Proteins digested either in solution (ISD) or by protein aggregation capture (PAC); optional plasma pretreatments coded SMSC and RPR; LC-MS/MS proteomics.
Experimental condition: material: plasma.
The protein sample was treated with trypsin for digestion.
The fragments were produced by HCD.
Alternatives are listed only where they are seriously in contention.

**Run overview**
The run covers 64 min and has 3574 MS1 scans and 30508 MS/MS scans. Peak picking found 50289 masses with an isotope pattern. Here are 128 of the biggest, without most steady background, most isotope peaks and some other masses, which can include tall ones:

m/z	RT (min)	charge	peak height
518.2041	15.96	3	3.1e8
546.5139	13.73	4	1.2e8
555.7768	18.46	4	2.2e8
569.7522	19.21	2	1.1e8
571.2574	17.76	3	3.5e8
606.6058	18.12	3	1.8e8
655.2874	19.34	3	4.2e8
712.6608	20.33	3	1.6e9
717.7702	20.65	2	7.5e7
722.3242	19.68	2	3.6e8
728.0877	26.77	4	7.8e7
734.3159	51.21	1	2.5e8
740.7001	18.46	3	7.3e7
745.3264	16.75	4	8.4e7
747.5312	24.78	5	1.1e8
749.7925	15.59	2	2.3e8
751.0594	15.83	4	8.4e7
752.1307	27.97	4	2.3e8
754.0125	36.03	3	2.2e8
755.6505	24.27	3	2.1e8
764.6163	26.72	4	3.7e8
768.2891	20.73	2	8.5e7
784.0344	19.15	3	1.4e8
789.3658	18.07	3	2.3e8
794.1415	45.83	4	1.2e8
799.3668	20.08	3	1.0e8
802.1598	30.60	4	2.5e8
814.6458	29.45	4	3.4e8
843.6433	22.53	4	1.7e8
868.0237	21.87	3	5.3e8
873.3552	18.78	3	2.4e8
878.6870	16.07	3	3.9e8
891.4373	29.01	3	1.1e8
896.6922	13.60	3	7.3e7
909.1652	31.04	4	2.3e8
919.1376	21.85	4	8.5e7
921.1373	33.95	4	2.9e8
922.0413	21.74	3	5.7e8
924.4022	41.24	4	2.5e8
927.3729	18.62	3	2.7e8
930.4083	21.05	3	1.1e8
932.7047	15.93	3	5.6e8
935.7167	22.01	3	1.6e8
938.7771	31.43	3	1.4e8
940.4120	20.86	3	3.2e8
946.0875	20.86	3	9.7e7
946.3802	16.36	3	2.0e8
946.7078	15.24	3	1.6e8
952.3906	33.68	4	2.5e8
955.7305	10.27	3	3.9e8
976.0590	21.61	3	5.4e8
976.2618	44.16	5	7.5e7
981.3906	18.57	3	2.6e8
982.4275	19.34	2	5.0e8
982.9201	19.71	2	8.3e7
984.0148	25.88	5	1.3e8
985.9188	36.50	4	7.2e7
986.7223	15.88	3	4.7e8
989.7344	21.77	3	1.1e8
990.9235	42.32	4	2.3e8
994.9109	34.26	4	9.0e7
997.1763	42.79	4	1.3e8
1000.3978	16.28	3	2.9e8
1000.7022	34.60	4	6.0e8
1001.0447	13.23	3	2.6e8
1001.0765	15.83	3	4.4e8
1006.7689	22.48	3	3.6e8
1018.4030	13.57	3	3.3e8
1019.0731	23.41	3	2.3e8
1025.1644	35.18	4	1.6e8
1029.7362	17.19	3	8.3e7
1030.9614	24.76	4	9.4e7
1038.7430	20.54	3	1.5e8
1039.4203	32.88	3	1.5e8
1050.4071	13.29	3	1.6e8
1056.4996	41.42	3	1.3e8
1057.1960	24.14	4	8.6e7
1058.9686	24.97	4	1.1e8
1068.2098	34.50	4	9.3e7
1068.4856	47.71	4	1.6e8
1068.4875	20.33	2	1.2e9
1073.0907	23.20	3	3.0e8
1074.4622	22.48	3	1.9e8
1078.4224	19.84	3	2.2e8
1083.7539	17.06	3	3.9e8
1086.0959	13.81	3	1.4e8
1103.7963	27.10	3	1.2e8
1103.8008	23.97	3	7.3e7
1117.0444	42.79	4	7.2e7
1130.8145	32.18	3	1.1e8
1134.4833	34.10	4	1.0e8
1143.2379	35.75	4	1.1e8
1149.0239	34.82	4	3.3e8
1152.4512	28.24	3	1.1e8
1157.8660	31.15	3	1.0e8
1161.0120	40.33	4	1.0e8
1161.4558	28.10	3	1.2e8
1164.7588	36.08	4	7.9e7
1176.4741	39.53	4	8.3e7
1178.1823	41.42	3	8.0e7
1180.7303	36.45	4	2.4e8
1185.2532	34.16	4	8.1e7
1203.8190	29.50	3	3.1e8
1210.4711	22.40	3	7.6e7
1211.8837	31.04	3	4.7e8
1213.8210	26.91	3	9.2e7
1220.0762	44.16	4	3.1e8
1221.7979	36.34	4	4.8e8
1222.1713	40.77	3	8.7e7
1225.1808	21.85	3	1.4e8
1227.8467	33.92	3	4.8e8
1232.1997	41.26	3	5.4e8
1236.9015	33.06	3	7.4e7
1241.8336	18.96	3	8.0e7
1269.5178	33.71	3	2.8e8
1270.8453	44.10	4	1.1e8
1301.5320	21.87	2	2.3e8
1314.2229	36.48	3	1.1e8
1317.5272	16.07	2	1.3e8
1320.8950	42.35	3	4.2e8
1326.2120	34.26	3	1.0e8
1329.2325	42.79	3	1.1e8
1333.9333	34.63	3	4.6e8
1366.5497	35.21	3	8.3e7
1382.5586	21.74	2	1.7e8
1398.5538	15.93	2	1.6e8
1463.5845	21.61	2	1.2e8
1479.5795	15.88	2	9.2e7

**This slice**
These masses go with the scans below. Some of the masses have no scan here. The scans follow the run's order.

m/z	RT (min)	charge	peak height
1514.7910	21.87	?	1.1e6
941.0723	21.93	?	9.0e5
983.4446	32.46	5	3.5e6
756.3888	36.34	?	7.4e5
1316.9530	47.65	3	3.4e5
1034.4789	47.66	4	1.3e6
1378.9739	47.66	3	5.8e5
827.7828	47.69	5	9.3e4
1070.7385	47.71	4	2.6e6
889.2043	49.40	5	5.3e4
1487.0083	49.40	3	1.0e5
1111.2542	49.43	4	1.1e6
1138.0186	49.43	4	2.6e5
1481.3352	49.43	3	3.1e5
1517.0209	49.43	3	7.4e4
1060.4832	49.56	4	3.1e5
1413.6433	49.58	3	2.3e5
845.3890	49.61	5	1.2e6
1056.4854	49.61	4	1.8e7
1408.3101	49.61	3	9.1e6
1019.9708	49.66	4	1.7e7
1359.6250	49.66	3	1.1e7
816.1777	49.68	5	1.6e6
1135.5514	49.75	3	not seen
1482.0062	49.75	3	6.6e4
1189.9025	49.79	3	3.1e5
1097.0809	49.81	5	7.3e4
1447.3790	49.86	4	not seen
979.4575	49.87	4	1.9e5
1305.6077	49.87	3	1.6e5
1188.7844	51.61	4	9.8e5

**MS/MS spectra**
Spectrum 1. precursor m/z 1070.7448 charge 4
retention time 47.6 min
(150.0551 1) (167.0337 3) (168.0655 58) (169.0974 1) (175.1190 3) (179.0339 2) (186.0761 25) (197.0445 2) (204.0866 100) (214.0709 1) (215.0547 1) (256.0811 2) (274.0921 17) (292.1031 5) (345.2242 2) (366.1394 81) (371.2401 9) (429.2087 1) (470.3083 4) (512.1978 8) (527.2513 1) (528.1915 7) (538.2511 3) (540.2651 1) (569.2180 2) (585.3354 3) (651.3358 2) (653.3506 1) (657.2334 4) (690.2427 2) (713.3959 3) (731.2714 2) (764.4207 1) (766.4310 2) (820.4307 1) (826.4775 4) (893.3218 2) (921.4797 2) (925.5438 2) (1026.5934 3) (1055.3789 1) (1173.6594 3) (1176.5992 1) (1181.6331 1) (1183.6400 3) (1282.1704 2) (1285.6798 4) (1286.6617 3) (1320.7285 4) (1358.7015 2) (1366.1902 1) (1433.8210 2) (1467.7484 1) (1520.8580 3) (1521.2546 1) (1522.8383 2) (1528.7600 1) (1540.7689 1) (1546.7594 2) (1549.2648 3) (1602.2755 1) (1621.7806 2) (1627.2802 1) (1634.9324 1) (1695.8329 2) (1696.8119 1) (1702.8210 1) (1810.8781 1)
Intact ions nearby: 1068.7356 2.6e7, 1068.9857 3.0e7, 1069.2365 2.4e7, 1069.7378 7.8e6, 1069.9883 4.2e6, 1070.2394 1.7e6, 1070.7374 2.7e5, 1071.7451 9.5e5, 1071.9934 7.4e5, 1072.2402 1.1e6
Marked peaks:
- y1 +R, 175.12
- y3 +PV, 371.24
- y4 +V, 470.31
- y5 +D, 585.34
- y6 +Q, 713.40
- y7 +L, 826.48
- y8 +V, 925.54
- y9 +T, 1026.59
- y10 +F, 1173.66
- y11 +F, 1320.73
- y12 +L, 1433.82
- y13 +S, 1520.86
- b4, 429.21
- b2-H2O, 169.10
- oxonium HexNAc-2H2O, 168.07
- oxonium HexNAc-H2O, 186.08
- oxonium HexNAc, 204.09
- oxonium NeuAc-H2O, 274.09
- oxonium NeuAc, 292.10
- oxonium HexHexNAc, 366.14
- oxonium Hex2HexNAc, 528.19
- oxonium HexHexNAcNeuAc, 657.23
- Y1^2+, 1183.64
- Y3^2+, 1366.19
Suggested sequence: VSNQTLSLFFTVLQDVPVR, glycosylated (about 2117 Da of glycan, composition uncertain)
Chance of being right: 90%
Could also be: none close

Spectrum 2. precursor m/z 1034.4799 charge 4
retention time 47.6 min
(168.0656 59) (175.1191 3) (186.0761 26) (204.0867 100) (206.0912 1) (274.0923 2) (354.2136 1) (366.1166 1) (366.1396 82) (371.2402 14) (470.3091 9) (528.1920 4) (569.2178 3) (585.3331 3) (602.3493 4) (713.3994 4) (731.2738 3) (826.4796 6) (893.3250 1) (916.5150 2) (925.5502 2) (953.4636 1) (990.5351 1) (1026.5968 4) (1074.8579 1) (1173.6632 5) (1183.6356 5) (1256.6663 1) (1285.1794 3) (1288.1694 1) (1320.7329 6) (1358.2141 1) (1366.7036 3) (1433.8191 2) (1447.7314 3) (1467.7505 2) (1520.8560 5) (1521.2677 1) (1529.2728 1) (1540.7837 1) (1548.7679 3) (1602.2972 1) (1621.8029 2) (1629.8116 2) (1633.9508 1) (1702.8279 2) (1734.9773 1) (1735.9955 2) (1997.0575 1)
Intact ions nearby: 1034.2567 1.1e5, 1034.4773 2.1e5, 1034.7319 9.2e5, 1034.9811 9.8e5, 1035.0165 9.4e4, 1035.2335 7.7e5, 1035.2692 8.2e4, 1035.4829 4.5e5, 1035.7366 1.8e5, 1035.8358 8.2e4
Marked peaks:
- y1 +R, 175.12
- y3 +PV, 371.24
- y4 +V, 470.31
- y5 +D, 585.33
- y6 +Q, 713.40
- y7 +L, 826.48
- y8 +V, 925.55
- y9 +T, 1026.60
- y10 +F, 1173.66
- y11 +F, 1320.73
- y12 +L, 1433.82
- y13 +S, 1520.86
- y14 +L, 1633.95
- y15 +T, 1734.98
- b9, 990.54
- y3-NH3, 354.21
- oxonium HexNAc-2H2O, 168.07
- oxonium HexNAc-H2O, 186.08
- oxonium HexNAc, 204.09
- oxonium HexHexNAc, 366.14
- oxonium Hex2HexNAc, 528.19
- Y1^2+, 1183.64
- Y1+Fuc^2+, 1256.67
- Y2^2+, 1285.18
- Y2+Fuc^2+, 1358.21
- y15 iso1, 1736.00
Suggested sequence: VSN(+1971.72)QTLSLFFTVLQDVPVR
Chance of being right: 90%
Could also be: none close

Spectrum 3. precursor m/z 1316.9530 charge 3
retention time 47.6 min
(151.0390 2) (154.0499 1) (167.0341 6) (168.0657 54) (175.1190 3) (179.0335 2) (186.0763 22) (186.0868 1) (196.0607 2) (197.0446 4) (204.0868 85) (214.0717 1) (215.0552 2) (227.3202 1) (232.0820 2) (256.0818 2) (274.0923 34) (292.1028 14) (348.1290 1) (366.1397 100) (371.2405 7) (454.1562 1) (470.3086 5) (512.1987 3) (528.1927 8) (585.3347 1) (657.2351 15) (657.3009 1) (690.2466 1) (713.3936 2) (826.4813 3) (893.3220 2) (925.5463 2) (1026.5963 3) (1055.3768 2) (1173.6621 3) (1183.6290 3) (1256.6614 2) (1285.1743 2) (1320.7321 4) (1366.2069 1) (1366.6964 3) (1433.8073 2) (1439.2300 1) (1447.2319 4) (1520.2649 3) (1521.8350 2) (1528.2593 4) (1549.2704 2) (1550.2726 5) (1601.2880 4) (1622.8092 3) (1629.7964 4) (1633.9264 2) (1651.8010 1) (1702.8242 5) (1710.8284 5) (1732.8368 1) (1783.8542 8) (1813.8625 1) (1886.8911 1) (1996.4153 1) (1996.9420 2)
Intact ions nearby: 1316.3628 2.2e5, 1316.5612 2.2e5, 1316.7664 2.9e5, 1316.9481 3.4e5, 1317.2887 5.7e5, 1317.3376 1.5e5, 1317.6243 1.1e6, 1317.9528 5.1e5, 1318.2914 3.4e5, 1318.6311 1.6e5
Marked peaks:
- y1 +R, 175.12
- y3 +PV, 371.24
- y4 +V, 470.31
- y5 +D, 585.33
- y6 +Q, 713.39
- y7 +L, 826.48
- y8 +V, 925.55
- y9 +T, 1026.60
- y10 +F, 1173.66
- y11 +F, 1320.73
- y12 +L, 1433.81
- y14 +LS, 1633.93
- oxonium HexNAc-2H2O, 168.07
- oxonium HexNAc-H2O, 186.08
- oxonium HexNAc, 204.09
- oxonium HexHexNAc, 366.14
- oxonium Hex2HexNAc, 528.19
- Y1^2+, 1183.63
- Y2^2+, 1285.17
- Y3^2+, 1366.21
- Y4^2+, 1447.23
- Y5^2+, 1528.26
Suggested sequence: VSNQTLSLFFTVLQDVPVR plus an N-glycan near 1785 Da; its composition is open, taking the precursor as the M+1 isotope peak
Chance of being right: 90%
Could also be: none close

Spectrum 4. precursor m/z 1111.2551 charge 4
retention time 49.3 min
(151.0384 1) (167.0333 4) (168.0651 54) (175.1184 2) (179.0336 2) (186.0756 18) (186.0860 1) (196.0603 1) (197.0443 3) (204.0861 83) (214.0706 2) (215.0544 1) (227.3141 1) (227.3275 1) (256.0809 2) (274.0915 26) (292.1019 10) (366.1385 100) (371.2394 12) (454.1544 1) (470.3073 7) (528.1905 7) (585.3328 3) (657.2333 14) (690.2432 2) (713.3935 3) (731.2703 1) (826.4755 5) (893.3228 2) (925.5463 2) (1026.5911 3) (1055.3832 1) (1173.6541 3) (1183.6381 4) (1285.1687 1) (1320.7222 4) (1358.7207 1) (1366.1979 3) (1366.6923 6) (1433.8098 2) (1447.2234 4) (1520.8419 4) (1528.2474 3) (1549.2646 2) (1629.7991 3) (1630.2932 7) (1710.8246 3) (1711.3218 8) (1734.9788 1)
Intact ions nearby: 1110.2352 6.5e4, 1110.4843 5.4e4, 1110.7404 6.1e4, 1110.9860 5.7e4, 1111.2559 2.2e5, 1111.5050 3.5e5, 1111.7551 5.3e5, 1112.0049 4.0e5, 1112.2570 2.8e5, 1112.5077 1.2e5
Marked peaks:
- y1 +R, 175.12
- y3 +PV, 371.24
- y4 +V, 470.31
- y5 +D, 585.33
- y6 +Q, 713.39
- y7 +L, 826.48
- y8 +V, 925.55
- y9 +T, 1026.59
- y10 +F, 1173.65
- y11 +F, 1320.72
- y12 +L, 1433.81
- y13 +S, 1520.84
- y15 +TL, 1734.98
- oxonium HexNAc-2H2O, 168.07
- oxonium HexNAc-H2O, 186.08
- oxonium HexNAc, 204.09
- oxonium NeuAc-H2O, 274.09
- oxonium NeuAc, 292.10
- oxonium HexHexNAc, 366.14
- oxonium Hex2HexNAc, 528.19
- oxonium HexHexNAcNeuAc, 657.23
- Y1^2+, 1183.64
- Y2^2+, 1285.17
- Y3^2+, 1366.20
- Y4^2+, 1447.22
- Y5^2+, 1528.25
- Y3^2+ iso1, 1366.69
Suggested sequence: VSN(+2278.81)QTLSLFFTVLQDVPVR
Chance of being right: 90%
Could also be: none close

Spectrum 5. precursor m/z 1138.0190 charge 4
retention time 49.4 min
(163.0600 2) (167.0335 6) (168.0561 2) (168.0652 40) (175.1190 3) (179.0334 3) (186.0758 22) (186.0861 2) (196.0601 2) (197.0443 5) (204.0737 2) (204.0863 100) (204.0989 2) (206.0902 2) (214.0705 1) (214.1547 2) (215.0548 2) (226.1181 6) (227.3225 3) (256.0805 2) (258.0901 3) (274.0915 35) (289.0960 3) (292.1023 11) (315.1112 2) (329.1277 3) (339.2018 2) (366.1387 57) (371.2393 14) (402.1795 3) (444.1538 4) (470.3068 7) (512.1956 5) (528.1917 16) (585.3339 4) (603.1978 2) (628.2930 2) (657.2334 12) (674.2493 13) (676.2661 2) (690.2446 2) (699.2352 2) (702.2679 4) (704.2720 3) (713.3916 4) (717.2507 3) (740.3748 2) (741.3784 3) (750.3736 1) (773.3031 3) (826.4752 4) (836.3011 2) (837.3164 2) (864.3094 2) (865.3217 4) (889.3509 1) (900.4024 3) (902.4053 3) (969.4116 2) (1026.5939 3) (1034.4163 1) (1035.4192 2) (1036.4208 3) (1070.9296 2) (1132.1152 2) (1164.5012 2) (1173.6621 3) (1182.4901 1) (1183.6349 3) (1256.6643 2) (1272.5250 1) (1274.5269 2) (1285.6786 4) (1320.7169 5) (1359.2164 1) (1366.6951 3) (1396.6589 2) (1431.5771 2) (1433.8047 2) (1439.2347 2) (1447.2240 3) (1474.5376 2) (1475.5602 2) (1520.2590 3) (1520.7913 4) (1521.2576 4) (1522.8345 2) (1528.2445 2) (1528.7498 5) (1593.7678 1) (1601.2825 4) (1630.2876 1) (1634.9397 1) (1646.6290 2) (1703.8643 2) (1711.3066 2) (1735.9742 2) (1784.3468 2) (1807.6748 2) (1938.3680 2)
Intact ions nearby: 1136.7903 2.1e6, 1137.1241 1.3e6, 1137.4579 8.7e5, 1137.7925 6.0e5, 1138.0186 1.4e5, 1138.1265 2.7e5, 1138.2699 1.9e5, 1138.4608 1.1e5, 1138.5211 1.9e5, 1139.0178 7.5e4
Marked peaks:
- y1 +R, 175.12
- y3 +PV, 371.24
- y4 +V, 470.31
- y5 +D, 585.33
- y6 +Q, 713.39
- y7 +L, 826.48
- y9 +TV, 1026.59
- y10 +F, 1173.66
- y11 +F, 1320.72
- y12 +L, 1433.80
- oxonium HexNAc-2H2O, 168.07
- oxonium HexNAc-H2O, 186.08
- oxonium HexNAc, 204.09
- oxonium NeuAc-H2O, 274.09
- oxonium NeuAc, 292.10
- oxonium HexHexNAc, 366.14
- oxonium HexHexNAcFuc, 512.20
- oxonium Hex2HexNAc, 528.19
- oxonium HexHexNAcNeuAc, 657.23
- Y1^2+, 1183.63
- Y1+Fuc^2+, 1256.66
- Y4^2+, 1447.22
- Y5^2+, 1528.24
- Y5^2+ iso1, 1528.75
Suggested sequence: VSN(+2383.84)QTLSLFFTVLQDVPVR selected as M+2
Chance of being right: 90%
Could also be: none close

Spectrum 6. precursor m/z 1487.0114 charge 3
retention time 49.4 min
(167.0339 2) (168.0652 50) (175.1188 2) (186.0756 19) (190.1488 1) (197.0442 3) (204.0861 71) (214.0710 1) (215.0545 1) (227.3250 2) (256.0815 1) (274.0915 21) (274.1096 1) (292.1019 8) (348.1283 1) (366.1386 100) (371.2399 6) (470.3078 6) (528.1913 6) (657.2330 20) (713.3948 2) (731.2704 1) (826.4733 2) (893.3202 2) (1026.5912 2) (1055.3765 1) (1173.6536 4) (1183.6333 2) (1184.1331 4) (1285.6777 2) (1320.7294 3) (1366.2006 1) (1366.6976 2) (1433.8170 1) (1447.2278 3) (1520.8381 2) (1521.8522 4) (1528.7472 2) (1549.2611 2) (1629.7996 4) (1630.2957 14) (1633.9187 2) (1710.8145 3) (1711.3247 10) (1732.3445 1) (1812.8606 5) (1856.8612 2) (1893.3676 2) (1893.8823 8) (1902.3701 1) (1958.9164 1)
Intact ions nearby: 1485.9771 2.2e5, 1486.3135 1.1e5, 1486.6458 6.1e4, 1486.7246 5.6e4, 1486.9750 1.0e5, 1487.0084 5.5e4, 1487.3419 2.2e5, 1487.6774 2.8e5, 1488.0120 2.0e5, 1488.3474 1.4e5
Marked peaks:
- y1 +R, 175.12
- y3 +PV, 371.24
- y4 +V, 470.31
- y6 +QD, 713.39
- y7 +L, 826.47
- y9 +TV, 1026.59
- y10 +F, 1173.65
- y11 +F, 1320.73
- y12 +L, 1433.82
- y13 +S, 1520.84
- y14 +L, 1633.92
- oxonium HexNAc-2H2O, 168.07
- oxonium HexNAc-H2O, 186.08
- oxonium HexNAc, 204.09
- oxonium HexHexNAc, 366.14
- oxonium Hex2HexNAc, 528.19
- Y1^2+, 1183.63
- Y3^2+, 1366.20
- Y4^2+, 1447.23
- Y1^2+ iso1, 1184.13
- Y3^2+ iso1, 1366.70
- y13 iso1, 1521.85
Suggested sequence: VSNQTLSLFFTVLQDVPVR plus an N-glycan near 2296 Da; its composition is open
Chance of being right: 90%
Could also be: none close

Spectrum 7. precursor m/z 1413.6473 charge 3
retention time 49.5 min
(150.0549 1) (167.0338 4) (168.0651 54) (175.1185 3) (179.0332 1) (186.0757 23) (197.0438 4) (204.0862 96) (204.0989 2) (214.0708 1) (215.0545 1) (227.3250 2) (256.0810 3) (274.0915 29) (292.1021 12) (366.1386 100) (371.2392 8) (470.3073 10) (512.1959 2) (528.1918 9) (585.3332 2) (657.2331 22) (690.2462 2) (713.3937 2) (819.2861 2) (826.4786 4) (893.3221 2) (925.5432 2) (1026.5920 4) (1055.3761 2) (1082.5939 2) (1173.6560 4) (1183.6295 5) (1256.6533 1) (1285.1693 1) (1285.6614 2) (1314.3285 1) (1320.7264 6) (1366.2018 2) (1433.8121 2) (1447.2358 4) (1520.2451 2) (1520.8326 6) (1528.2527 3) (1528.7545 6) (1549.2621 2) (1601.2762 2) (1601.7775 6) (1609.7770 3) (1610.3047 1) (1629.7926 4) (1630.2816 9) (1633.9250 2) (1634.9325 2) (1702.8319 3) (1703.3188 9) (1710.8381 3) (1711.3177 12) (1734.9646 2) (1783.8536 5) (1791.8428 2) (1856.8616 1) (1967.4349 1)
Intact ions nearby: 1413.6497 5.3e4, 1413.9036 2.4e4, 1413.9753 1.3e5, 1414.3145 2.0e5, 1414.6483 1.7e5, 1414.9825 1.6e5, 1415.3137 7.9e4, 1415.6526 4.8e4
Marked peaks:
- y1 +R, 175.12
- y3 +PV, 371.24
- y4 +V, 470.31
- y5 +D, 585.33
- y6 +Q, 713.39
- y7 +L, 826.48
- y8 +V, 925.54
- y9 +T, 1026.59
- y10 +F, 1173.66
- y11 +F, 1320.73
- y12 +L, 1433.81
- y13 +S, 1520.83
- y14 +L, 1633.93
- y15 +T, 1734.96
- oxonium HexNAc-2H2O, 168.07
- oxonium HexNAc-H2O, 186.08
- oxonium HexNAc, 204.09
- oxonium NeuAc-H2O, 274.09
- oxonium NeuAc, 292.10
- oxonium HexHexNAc, 366.14
- oxonium Hex2HexNAc, 528.19
- oxonium HexHexNAcNeuAc, 657.23
- Y1^2+, 1183.63
- Y2^2+, 1285.17
- Y3^2+, 1366.20
- Y5^2+, 1528.25
- Y2^2+ iso1, 1285.66
- Y5^2+ iso1, 1528.75
- y14 iso1, 1634.93
Suggested sequence: VSNQTLSLFFTVLQDVPVR, glycosylated (about 2076 Da of glycan, composition uncertain)
Chance of being right: 90%
Could also be: none close

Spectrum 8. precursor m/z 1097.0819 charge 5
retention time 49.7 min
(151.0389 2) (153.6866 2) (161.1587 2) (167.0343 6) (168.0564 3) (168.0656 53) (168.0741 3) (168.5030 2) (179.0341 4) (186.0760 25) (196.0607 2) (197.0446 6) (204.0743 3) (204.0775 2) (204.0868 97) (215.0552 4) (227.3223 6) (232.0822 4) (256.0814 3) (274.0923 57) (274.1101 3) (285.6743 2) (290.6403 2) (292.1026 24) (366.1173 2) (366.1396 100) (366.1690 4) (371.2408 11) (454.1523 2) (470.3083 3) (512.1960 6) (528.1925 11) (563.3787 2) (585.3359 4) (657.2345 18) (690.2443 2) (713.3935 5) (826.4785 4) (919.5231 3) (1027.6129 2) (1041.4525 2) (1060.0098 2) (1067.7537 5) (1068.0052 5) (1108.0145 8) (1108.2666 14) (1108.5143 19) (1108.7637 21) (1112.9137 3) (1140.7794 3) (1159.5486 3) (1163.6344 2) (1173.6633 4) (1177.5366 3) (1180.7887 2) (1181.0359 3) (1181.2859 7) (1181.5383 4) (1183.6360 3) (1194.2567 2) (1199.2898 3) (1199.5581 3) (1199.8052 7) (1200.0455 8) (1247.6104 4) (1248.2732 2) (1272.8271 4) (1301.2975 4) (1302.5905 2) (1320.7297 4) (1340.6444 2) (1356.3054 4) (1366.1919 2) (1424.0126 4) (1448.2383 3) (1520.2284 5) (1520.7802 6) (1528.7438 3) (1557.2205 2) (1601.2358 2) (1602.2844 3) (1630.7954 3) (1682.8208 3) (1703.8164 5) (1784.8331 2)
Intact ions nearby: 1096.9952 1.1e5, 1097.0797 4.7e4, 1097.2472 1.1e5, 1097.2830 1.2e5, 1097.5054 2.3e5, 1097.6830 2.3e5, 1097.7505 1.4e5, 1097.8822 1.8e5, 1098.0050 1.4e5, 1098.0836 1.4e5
Marked peaks:
- y3 +PVR, 371.24
- y4 +V, 470.31
- y5 +D, 585.34
- y6 +Q, 713.39
- y7 +L, 826.48
- y10 +FTV, 1173.66
- y11 +F, 1320.73
- oxonium HexNAc-2H2O, 168.07
- oxonium HexNAc-H2O, 186.08
- oxonium HexNAc, 204.09
- oxonium HexHexNAc, 366.14
- oxonium HexHexNAcFuc, 512.20
- oxonium Hex2HexNAc, 528.19
- Y1^2+, 1183.64
- Y3^2+, 1366.19
Suggested sequence: VSNQTLSLFFTVLQDVPVR carrying about 3318 Da of N-glycan of unsettled composition
Chance of being right: 90%
Could also be: none close

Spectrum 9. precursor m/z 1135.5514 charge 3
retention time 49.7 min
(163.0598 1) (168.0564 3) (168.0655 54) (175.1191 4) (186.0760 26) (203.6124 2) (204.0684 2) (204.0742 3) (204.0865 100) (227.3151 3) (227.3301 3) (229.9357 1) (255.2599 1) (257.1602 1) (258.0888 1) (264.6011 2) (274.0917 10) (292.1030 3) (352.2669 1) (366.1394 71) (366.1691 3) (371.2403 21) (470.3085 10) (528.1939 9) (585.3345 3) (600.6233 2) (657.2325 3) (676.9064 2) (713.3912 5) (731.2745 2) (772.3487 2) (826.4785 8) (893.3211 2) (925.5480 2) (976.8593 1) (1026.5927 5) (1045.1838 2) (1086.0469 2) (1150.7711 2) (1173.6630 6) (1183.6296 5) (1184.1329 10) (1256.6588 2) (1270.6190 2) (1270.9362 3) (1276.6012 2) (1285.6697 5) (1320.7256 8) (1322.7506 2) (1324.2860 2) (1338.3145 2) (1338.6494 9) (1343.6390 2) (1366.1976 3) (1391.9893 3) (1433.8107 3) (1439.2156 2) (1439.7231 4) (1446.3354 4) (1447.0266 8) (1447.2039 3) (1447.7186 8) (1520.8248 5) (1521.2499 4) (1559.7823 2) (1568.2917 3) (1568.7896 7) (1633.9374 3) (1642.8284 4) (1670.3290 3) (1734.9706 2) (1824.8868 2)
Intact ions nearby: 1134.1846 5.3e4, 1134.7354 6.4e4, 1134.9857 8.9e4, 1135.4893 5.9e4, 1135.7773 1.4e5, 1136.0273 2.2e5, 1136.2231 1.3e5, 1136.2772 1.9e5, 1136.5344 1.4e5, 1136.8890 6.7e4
Marked peaks:
- y1 +R, 175.12
- y3 +PV, 371.24
- y4 +V, 470.31
- y5 +D, 585.33
- y6 +Q, 713.39
- y7 +L, 826.48
- y8 +V, 925.55
- y9 +T, 1026.59
- y10 +F, 1173.66
- y11 +F, 1320.73
- y12 +L, 1433.81
- y14 +LS, 1633.94
- y15 +T, 1734.97
- y2-NH3, 257.16
- oxonium HexNAc-2H2O, 168.07
- oxonium HexNAc-H2O, 186.08
- oxonium HexNAc, 204.09
- oxonium HexHexNAc, 366.14
- oxonium Hex2HexNAc, 528.19
- Y1^2+, 1183.63
- Y1+Fuc^2+, 1256.66
- Y3^2+, 1366.20
- Y1^2+ iso1, 1184.13
Suggested sequence: VSNQTLSLFFTVLQDVPVR with an N-glycan of about 1241 Da, composition not settled
Chance of being right: 90%
Could also be: none close

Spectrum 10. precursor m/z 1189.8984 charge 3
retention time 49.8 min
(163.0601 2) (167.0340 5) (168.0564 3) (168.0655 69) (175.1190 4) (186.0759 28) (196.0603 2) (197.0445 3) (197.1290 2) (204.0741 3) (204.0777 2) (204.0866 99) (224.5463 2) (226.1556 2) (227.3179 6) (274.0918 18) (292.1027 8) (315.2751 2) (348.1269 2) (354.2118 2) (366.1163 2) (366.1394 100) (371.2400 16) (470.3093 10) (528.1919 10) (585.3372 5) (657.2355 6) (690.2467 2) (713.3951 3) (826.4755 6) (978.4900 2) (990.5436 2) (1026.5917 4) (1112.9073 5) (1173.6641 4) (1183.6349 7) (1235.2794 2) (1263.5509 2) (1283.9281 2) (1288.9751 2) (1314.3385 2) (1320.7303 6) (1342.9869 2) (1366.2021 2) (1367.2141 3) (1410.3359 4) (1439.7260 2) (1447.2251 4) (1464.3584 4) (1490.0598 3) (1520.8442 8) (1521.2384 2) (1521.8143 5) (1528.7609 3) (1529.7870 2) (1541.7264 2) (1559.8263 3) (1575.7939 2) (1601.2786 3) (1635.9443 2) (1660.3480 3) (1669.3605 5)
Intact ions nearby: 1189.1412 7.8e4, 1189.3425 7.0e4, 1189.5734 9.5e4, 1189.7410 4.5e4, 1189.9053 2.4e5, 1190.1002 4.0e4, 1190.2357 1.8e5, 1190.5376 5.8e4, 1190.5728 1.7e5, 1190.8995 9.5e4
Marked peaks:
- y1 +R, 175.12
- y3 +PV, 371.24
- y4 +V, 470.31
- y5 +D, 585.34
- y6 +Q, 713.40
- y7 +L, 826.48
- y9 +TV, 1026.59
- y10 +F, 1173.66
- y11 +F, 1320.73
- y13 +SL, 1520.84
- y3-NH3, 354.21
- oxonium HexNAc-2H2O, 168.07
- oxonium HexNAc-H2O, 186.08
- oxonium HexNAc, 204.09
- oxonium HexHexNAc, 366.14
- oxonium Hex2HexNAc, 528.19
- Y1^2+, 1183.63
- Y3^2+, 1366.20
- Y4^2+, 1447.23
- int VP, 197.13
Suggested sequence: VSNQTLSLFFTVLQDVPVR plus an N-glycan near 1403 Da; its composition is open, taking the precursor as the M+1 isotope peak
Chance of being right: 90%
Could also be: none close

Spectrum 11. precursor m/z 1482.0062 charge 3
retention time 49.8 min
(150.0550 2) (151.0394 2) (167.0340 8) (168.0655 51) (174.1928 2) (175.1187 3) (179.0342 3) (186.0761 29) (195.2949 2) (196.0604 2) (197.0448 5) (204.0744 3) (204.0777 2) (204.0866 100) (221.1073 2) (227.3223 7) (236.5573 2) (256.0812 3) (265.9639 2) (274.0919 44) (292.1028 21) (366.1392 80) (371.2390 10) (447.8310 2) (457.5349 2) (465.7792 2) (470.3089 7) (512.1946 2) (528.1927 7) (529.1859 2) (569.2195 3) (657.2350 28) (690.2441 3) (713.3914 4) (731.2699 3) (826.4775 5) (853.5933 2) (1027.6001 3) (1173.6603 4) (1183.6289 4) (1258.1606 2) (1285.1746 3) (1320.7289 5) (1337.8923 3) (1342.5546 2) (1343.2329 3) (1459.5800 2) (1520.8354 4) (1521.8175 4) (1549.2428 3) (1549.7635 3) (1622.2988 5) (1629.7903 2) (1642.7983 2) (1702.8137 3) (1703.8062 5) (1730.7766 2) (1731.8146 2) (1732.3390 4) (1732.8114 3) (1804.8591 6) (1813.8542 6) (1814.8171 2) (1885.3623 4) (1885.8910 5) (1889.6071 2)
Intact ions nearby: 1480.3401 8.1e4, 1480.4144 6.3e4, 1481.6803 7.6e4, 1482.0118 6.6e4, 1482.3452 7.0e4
Marked peaks:
- y1 +R, 175.12
- y3 +PV, 371.24
- y4 +V, 470.31
- y6 +QD, 713.39
- y7 +L, 826.48
- y10 +FTV, 1173.66
- y11 +F, 1320.73
- y13 +SL, 1520.84
- oxonium HexNAc-2H2O, 168.07
- oxonium HexNAc-H2O, 186.08
- oxonium HexNAc, 204.09
- oxonium HexHexNAc, 366.14
- oxonium HexHexNAcFuc, 512.19
- oxonium Hex2HexNAc, 528.19
- Y1^2+, 1183.63
- Y2^2+, 1285.17
Suggested sequence: VSNQTLSLFFTVLQDVPVR with an N-glycan of about 2280 Da, composition not settled, taking the precursor as the M+1 isotope peak
Chance of being right: 90%
Could also be: none close

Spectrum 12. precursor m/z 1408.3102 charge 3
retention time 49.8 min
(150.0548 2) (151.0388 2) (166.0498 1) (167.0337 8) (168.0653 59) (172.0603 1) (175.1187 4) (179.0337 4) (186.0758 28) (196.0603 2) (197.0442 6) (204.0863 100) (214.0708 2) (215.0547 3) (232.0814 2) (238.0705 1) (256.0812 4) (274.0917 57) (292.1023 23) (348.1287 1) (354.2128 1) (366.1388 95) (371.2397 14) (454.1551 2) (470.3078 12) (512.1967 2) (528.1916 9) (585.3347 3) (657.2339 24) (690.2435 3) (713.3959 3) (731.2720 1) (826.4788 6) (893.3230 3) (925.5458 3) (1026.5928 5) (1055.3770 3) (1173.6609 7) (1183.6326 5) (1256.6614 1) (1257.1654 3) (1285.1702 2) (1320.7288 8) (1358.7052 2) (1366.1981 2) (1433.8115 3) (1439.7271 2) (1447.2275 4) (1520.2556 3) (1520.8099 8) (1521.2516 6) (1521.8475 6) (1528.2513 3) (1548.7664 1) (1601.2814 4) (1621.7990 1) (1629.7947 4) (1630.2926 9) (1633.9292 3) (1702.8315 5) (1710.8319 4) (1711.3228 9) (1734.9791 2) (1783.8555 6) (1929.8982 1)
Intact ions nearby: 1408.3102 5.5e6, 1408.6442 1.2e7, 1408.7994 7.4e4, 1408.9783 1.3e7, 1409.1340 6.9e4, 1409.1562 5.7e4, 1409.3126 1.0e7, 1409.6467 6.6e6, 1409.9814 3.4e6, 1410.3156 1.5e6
Marked peaks:
- y1 +R, 175.12
- y3 +PV, 371.24
- y4 +V, 470.31
- y5 +D, 585.33
- y6 +Q, 713.40
- y7 +L, 826.48
- y8 +V, 925.55
- y9 +T, 1026.59
- y10 +F, 1173.66
- y11 +F, 1320.73
- y12 +L, 1433.81
- y14 +LS, 1633.93
- y15 +T, 1734.98
- y3-NH3, 354.21
- oxonium HexNAc-2H2O, 168.07
- oxonium HexNAc-H2O, 186.08
- oxonium HexNAc, 204.09
- oxonium NeuAc-H2O, 274.09
- oxonium NeuAc, 292.10
- oxonium HexHexNAc, 366.14
- oxonium HexHexNAcFuc, 512.20
- oxonium Hex2HexNAc, 528.19
- oxonium HexHexNAcNeuAc, 657.23
- Y1^2+, 1183.63
- Y1+Fuc^2+, 1256.66
- Y2^2+, 1285.17
- Y3^2+, 1366.20
- Y4^2+, 1447.23
- Y5^2+, 1528.25
- Y1+Fuc^2+ iso1, 1257.17
Suggested sequence: VSN(+2059.73)QTLSLFFTVLQDVPVR
Chance of being right: 90%
Could also be: none close

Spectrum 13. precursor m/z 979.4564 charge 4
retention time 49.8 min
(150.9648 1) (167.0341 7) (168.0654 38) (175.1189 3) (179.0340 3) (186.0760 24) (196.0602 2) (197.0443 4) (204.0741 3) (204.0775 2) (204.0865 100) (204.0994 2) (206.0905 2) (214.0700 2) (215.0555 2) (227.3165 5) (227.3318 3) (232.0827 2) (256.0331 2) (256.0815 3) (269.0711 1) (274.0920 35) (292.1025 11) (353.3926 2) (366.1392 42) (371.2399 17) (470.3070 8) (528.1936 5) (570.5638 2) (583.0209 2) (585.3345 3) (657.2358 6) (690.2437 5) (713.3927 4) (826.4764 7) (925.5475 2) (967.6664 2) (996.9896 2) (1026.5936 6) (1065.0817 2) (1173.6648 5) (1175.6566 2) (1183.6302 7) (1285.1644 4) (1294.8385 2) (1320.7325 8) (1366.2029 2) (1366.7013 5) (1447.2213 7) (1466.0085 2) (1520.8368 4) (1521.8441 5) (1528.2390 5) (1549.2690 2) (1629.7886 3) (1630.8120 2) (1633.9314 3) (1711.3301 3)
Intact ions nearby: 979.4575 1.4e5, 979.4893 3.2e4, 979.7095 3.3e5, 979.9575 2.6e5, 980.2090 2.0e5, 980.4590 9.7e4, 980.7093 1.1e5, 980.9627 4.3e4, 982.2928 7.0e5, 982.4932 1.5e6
Marked peaks:
- y1 +R, 175.12
- y3 +PV, 371.24
- y4 +V, 470.31
- y5 +D, 585.33
- y6 +Q, 713.39
- y7 +L, 826.48
- y8 +V, 925.55
- y9 +T, 1026.59
- y10 +F, 1173.66
- y11 +F, 1320.73
- y13 +SL, 1520.84
- y14 +L, 1633.93
- oxonium HexNAc-2H2O, 168.07
- oxonium HexNAc-H2O, 186.08
- oxonium HexNAc, 204.09
- oxonium NeuAc-H2O, 274.09
- oxonium NeuAc, 292.10
- oxonium HexHexNAc, 366.14
- oxonium Hex2HexNAc, 528.19
- oxonium HexHexNAcNeuAc, 657.24
- Y1^2+, 1183.63
- Y2^2+, 1285.16
- Y3^2+, 1366.20
- Y4^2+, 1447.22
- Y5^2+, 1528.24
- Y3^2+ iso1, 1366.70
- y13 iso1, 1521.84
Suggested sequence: VSN(+1751.62)QTLSLFFTVLQDVPVR
Chance of being right: 90%
Could also be: none close

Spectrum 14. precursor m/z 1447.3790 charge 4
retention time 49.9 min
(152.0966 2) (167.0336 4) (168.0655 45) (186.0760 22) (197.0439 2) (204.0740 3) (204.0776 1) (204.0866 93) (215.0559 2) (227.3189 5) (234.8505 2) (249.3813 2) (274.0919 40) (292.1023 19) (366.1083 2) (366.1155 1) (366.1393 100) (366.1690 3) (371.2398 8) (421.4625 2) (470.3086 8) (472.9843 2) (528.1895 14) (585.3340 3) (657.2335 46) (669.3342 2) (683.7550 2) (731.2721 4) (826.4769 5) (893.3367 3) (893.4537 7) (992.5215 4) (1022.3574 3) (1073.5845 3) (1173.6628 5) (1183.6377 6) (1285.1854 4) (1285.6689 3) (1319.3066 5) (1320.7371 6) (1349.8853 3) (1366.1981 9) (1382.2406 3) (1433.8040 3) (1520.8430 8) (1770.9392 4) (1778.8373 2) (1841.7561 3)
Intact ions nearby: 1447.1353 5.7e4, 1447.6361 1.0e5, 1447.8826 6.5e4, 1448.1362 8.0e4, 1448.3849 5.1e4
Marked peaks:
- y3 +PVR, 371.24
- y4 +V, 470.31
- y5 +D, 585.33
- y7 +LQ, 826.48
- y10 +FTV, 1173.66
- y11 +F, 1320.74
- y12 +L, 1433.80
- y13 +S, 1520.84
- oxonium HexNAc-2H2O, 168.07
- oxonium HexNAc-H2O, 186.08
- oxonium HexNAc, 204.09
- oxonium NeuAc-H2O, 274.09
- oxonium NeuAc, 292.10
- oxonium HexHexNAc, 366.14
- oxonium Hex2HexNAc, 528.19
- oxonium HexHexNAcNeuAc, 657.23
- Y1^2+, 1183.64
- Y3^2+, 1366.20
Suggested sequence: VSNQTLSLFFTVLQDVPVR with an N-glycan of about 3622 Da, composition not settled, taking the precursor as the M+1 isotope peak
Chance of being right: 90%
Could also be: none close

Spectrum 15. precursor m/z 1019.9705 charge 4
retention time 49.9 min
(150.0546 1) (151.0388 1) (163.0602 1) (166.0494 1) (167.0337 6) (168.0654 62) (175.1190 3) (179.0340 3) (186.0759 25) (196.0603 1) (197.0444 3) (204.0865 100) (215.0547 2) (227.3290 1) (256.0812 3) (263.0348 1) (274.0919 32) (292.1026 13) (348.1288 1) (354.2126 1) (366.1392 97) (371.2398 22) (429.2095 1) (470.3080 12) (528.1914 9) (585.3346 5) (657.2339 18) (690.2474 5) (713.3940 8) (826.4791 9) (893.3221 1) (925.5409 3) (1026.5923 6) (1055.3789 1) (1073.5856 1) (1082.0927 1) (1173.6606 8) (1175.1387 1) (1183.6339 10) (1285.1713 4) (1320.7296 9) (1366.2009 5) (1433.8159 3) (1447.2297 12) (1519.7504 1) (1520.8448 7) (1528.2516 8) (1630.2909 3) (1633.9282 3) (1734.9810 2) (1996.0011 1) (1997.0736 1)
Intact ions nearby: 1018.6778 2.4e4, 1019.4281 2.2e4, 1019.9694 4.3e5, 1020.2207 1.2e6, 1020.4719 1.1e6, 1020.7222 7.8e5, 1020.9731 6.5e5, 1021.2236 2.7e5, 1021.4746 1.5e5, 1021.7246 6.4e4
Marked peaks:
- y1 +R, 175.12
- y3 +PV, 371.24
- y4 +V, 470.31
- y5 +D, 585.33
- y6 +Q, 713.39
- y7 +L, 826.48
- y8 +V, 925.54
- y9 +T, 1026.59
- y10 +F, 1173.66
- y11 +F, 1320.73
- y12 +L, 1433.82
- y13 +S, 1520.84
- y14 +L, 1633.93
- y15 +T, 1734.98
- b4, 429.21
- y3-NH3, 354.21
- oxonium HexNAc-2H2O, 168.07
- oxonium HexNAc-H2O, 186.08
- oxonium HexNAc, 204.09
- oxonium NeuAc-H2O, 274.09
- oxonium NeuAc, 292.10
- oxonium HexHexNAc, 366.14
- oxonium Hex2HexNAc, 528.19
- oxonium HexHexNAcNeuAc, 657.23
- Y0^2+, 1082.09
- Y1^2+, 1183.63
- Y2^2+, 1285.17
- Y3^2+, 1366.20
- Y4^2+, 1447.23
- Y5^2+, 1528.25
Suggested sequence: VSN(+1913.68)QTLSLFFTVLQDVPVR
Chance of being right: 90%
Could also be: none close

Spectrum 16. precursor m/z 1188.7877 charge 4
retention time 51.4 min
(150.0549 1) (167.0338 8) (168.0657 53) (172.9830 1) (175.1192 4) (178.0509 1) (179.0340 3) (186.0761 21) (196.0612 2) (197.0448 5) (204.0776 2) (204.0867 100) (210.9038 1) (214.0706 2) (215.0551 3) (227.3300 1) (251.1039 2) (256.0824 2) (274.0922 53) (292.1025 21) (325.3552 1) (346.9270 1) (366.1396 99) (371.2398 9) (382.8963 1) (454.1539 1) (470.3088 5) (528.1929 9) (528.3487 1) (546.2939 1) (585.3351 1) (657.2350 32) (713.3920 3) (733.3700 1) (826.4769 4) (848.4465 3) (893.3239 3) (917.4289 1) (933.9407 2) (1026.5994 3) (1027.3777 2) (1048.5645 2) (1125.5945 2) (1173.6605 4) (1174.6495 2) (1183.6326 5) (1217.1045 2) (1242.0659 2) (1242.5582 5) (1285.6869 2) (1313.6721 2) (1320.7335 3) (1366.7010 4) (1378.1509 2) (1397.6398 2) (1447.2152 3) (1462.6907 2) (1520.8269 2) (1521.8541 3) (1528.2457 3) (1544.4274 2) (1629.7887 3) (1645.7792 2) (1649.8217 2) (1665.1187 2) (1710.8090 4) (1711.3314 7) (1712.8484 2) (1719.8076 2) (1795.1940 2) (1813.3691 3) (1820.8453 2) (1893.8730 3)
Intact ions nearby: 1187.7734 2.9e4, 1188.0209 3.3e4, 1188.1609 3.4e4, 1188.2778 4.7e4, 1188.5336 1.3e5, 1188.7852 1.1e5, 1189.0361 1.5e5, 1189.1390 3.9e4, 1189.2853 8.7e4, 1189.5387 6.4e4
Marked peaks:
- y1 +R, 175.12
- y3 +PV, 371.24
- y4 +V, 470.31
- y5 +D, 585.34
- y6 +Q, 713.39
- y7 +L, 826.48
- y9 +TV, 1026.60
- y10 +F, 1173.66
- y11 +F, 1320.73
- oxonium HexNAc-2H2O, 168.07
- oxonium HexNAc-H2O, 186.08
- oxonium HexNAc, 204.09
- oxonium HexHexNAc, 366.14
- oxonium Hex2HexNAc, 528.19
- Y1^2+, 1183.63
- Y4^2+, 1447.22
- Y5^2+, 1528.25
Suggested sequence: VSNQTLSLFFTVLQDVPVR plus an N-glycan near 2588 Da; its composition is open, taking the precursor as the M+1 isotope peak
Chance of being right: 90%
Could also be: none close

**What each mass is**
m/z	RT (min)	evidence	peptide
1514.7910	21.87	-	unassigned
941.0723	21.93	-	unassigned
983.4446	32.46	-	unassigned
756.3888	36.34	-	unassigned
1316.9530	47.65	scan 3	VSNQTLSLFFTVLQDVPVR with an N-glycan of about 1785 Da, composition not settled, taking the precursor as the M+1 isotope peak
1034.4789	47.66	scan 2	VSN(+1971.72)QTLSLFFTVLQDVPVR
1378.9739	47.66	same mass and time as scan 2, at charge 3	VSN(+1971.72)QTLSLFFTVLQDVPVR
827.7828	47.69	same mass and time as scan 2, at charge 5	VSN(+1971.72)QTLSLFFTVLQDVPVR
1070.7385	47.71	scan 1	VSNQTLSLFFTVLQDVPVR carrying about 2117 Da of N-glycan of unsettled composition
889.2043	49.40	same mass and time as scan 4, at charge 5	VSN(+2278.81)QTLSLFFTVLQDVPVR
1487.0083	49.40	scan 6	VSNQTLSLFFTVLQDVPVR plus an N-glycan near 2296 Da; its composition is open
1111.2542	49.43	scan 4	VSN(+2278.81)QTLSLFFTVLQDVPVR
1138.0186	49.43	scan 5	VSN(+2383.84)QTLSLFFTVLQDVPVR selected as M+2
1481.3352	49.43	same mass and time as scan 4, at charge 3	VSN(+2278.81)QTLSLFFTVLQDVPVR
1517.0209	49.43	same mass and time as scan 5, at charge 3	VSN(+2383.84)QTLSLFFTVLQDVPVR selected as M+2
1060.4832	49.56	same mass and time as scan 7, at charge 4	VSNQTLSLFFTVLQDVPVR carrying about 2076 Da of N-glycan of unsettled composition
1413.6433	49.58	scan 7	VSNQTLSLFFTVLQDVPVR carrying about 2076 Da of N-glycan of unsettled composition
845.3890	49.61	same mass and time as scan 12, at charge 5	VSN(+2059.73)QTLSLFFTVLQDVPVR
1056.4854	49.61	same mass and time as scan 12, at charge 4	VSN(+2059.73)QTLSLFFTVLQDVPVR
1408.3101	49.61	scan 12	VSN(+2059.73)QTLSLFFTVLQDVPVR
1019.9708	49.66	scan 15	VSN(+1913.68)QTLSLFFTVLQDVPVR
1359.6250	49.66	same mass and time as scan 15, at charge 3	VSN(+1913.68)QTLSLFFTVLQDVPVR
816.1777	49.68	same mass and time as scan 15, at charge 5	VSN(+1913.68)QTLSLFFTVLQDVPVR
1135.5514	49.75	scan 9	VSNQTLSLFFTVLQDVPVR with an N-glycan of about 1241 Da, composition not settled
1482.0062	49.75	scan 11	VSNQTLSLFFTVLQDVPVR, glycosylated (about 2280 Da of glycan, composition uncertain), taking the precursor as the M+1 isotope peak
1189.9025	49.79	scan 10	VSNQTLSLFFTVLQDVPVR, glycosylated (about 1403 Da of glycan, composition uncertain), taking the precursor as the M+1 isotope peak
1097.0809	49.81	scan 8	VSNQTLSLFFTVLQDVPVR with an N-glycan of about 3318 Da, composition not settled
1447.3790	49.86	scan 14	VSNQTLSLFFTVLQDVPVR with an N-glycan of about 3622 Da, composition not settled, taking the precursor as the M+1 isotope peak
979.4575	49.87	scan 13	VSN(+1751.62)QTLSLFFTVLQDVPVR
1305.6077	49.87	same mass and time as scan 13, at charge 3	VSN(+1751.62)QTLSLFFTVLQDVPVR
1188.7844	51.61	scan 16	VSNQTLSLFFTVLQDVPVR with an N-glycan of about 2588 Da, composition not settled, taking the precursor as the M+1 isotope peak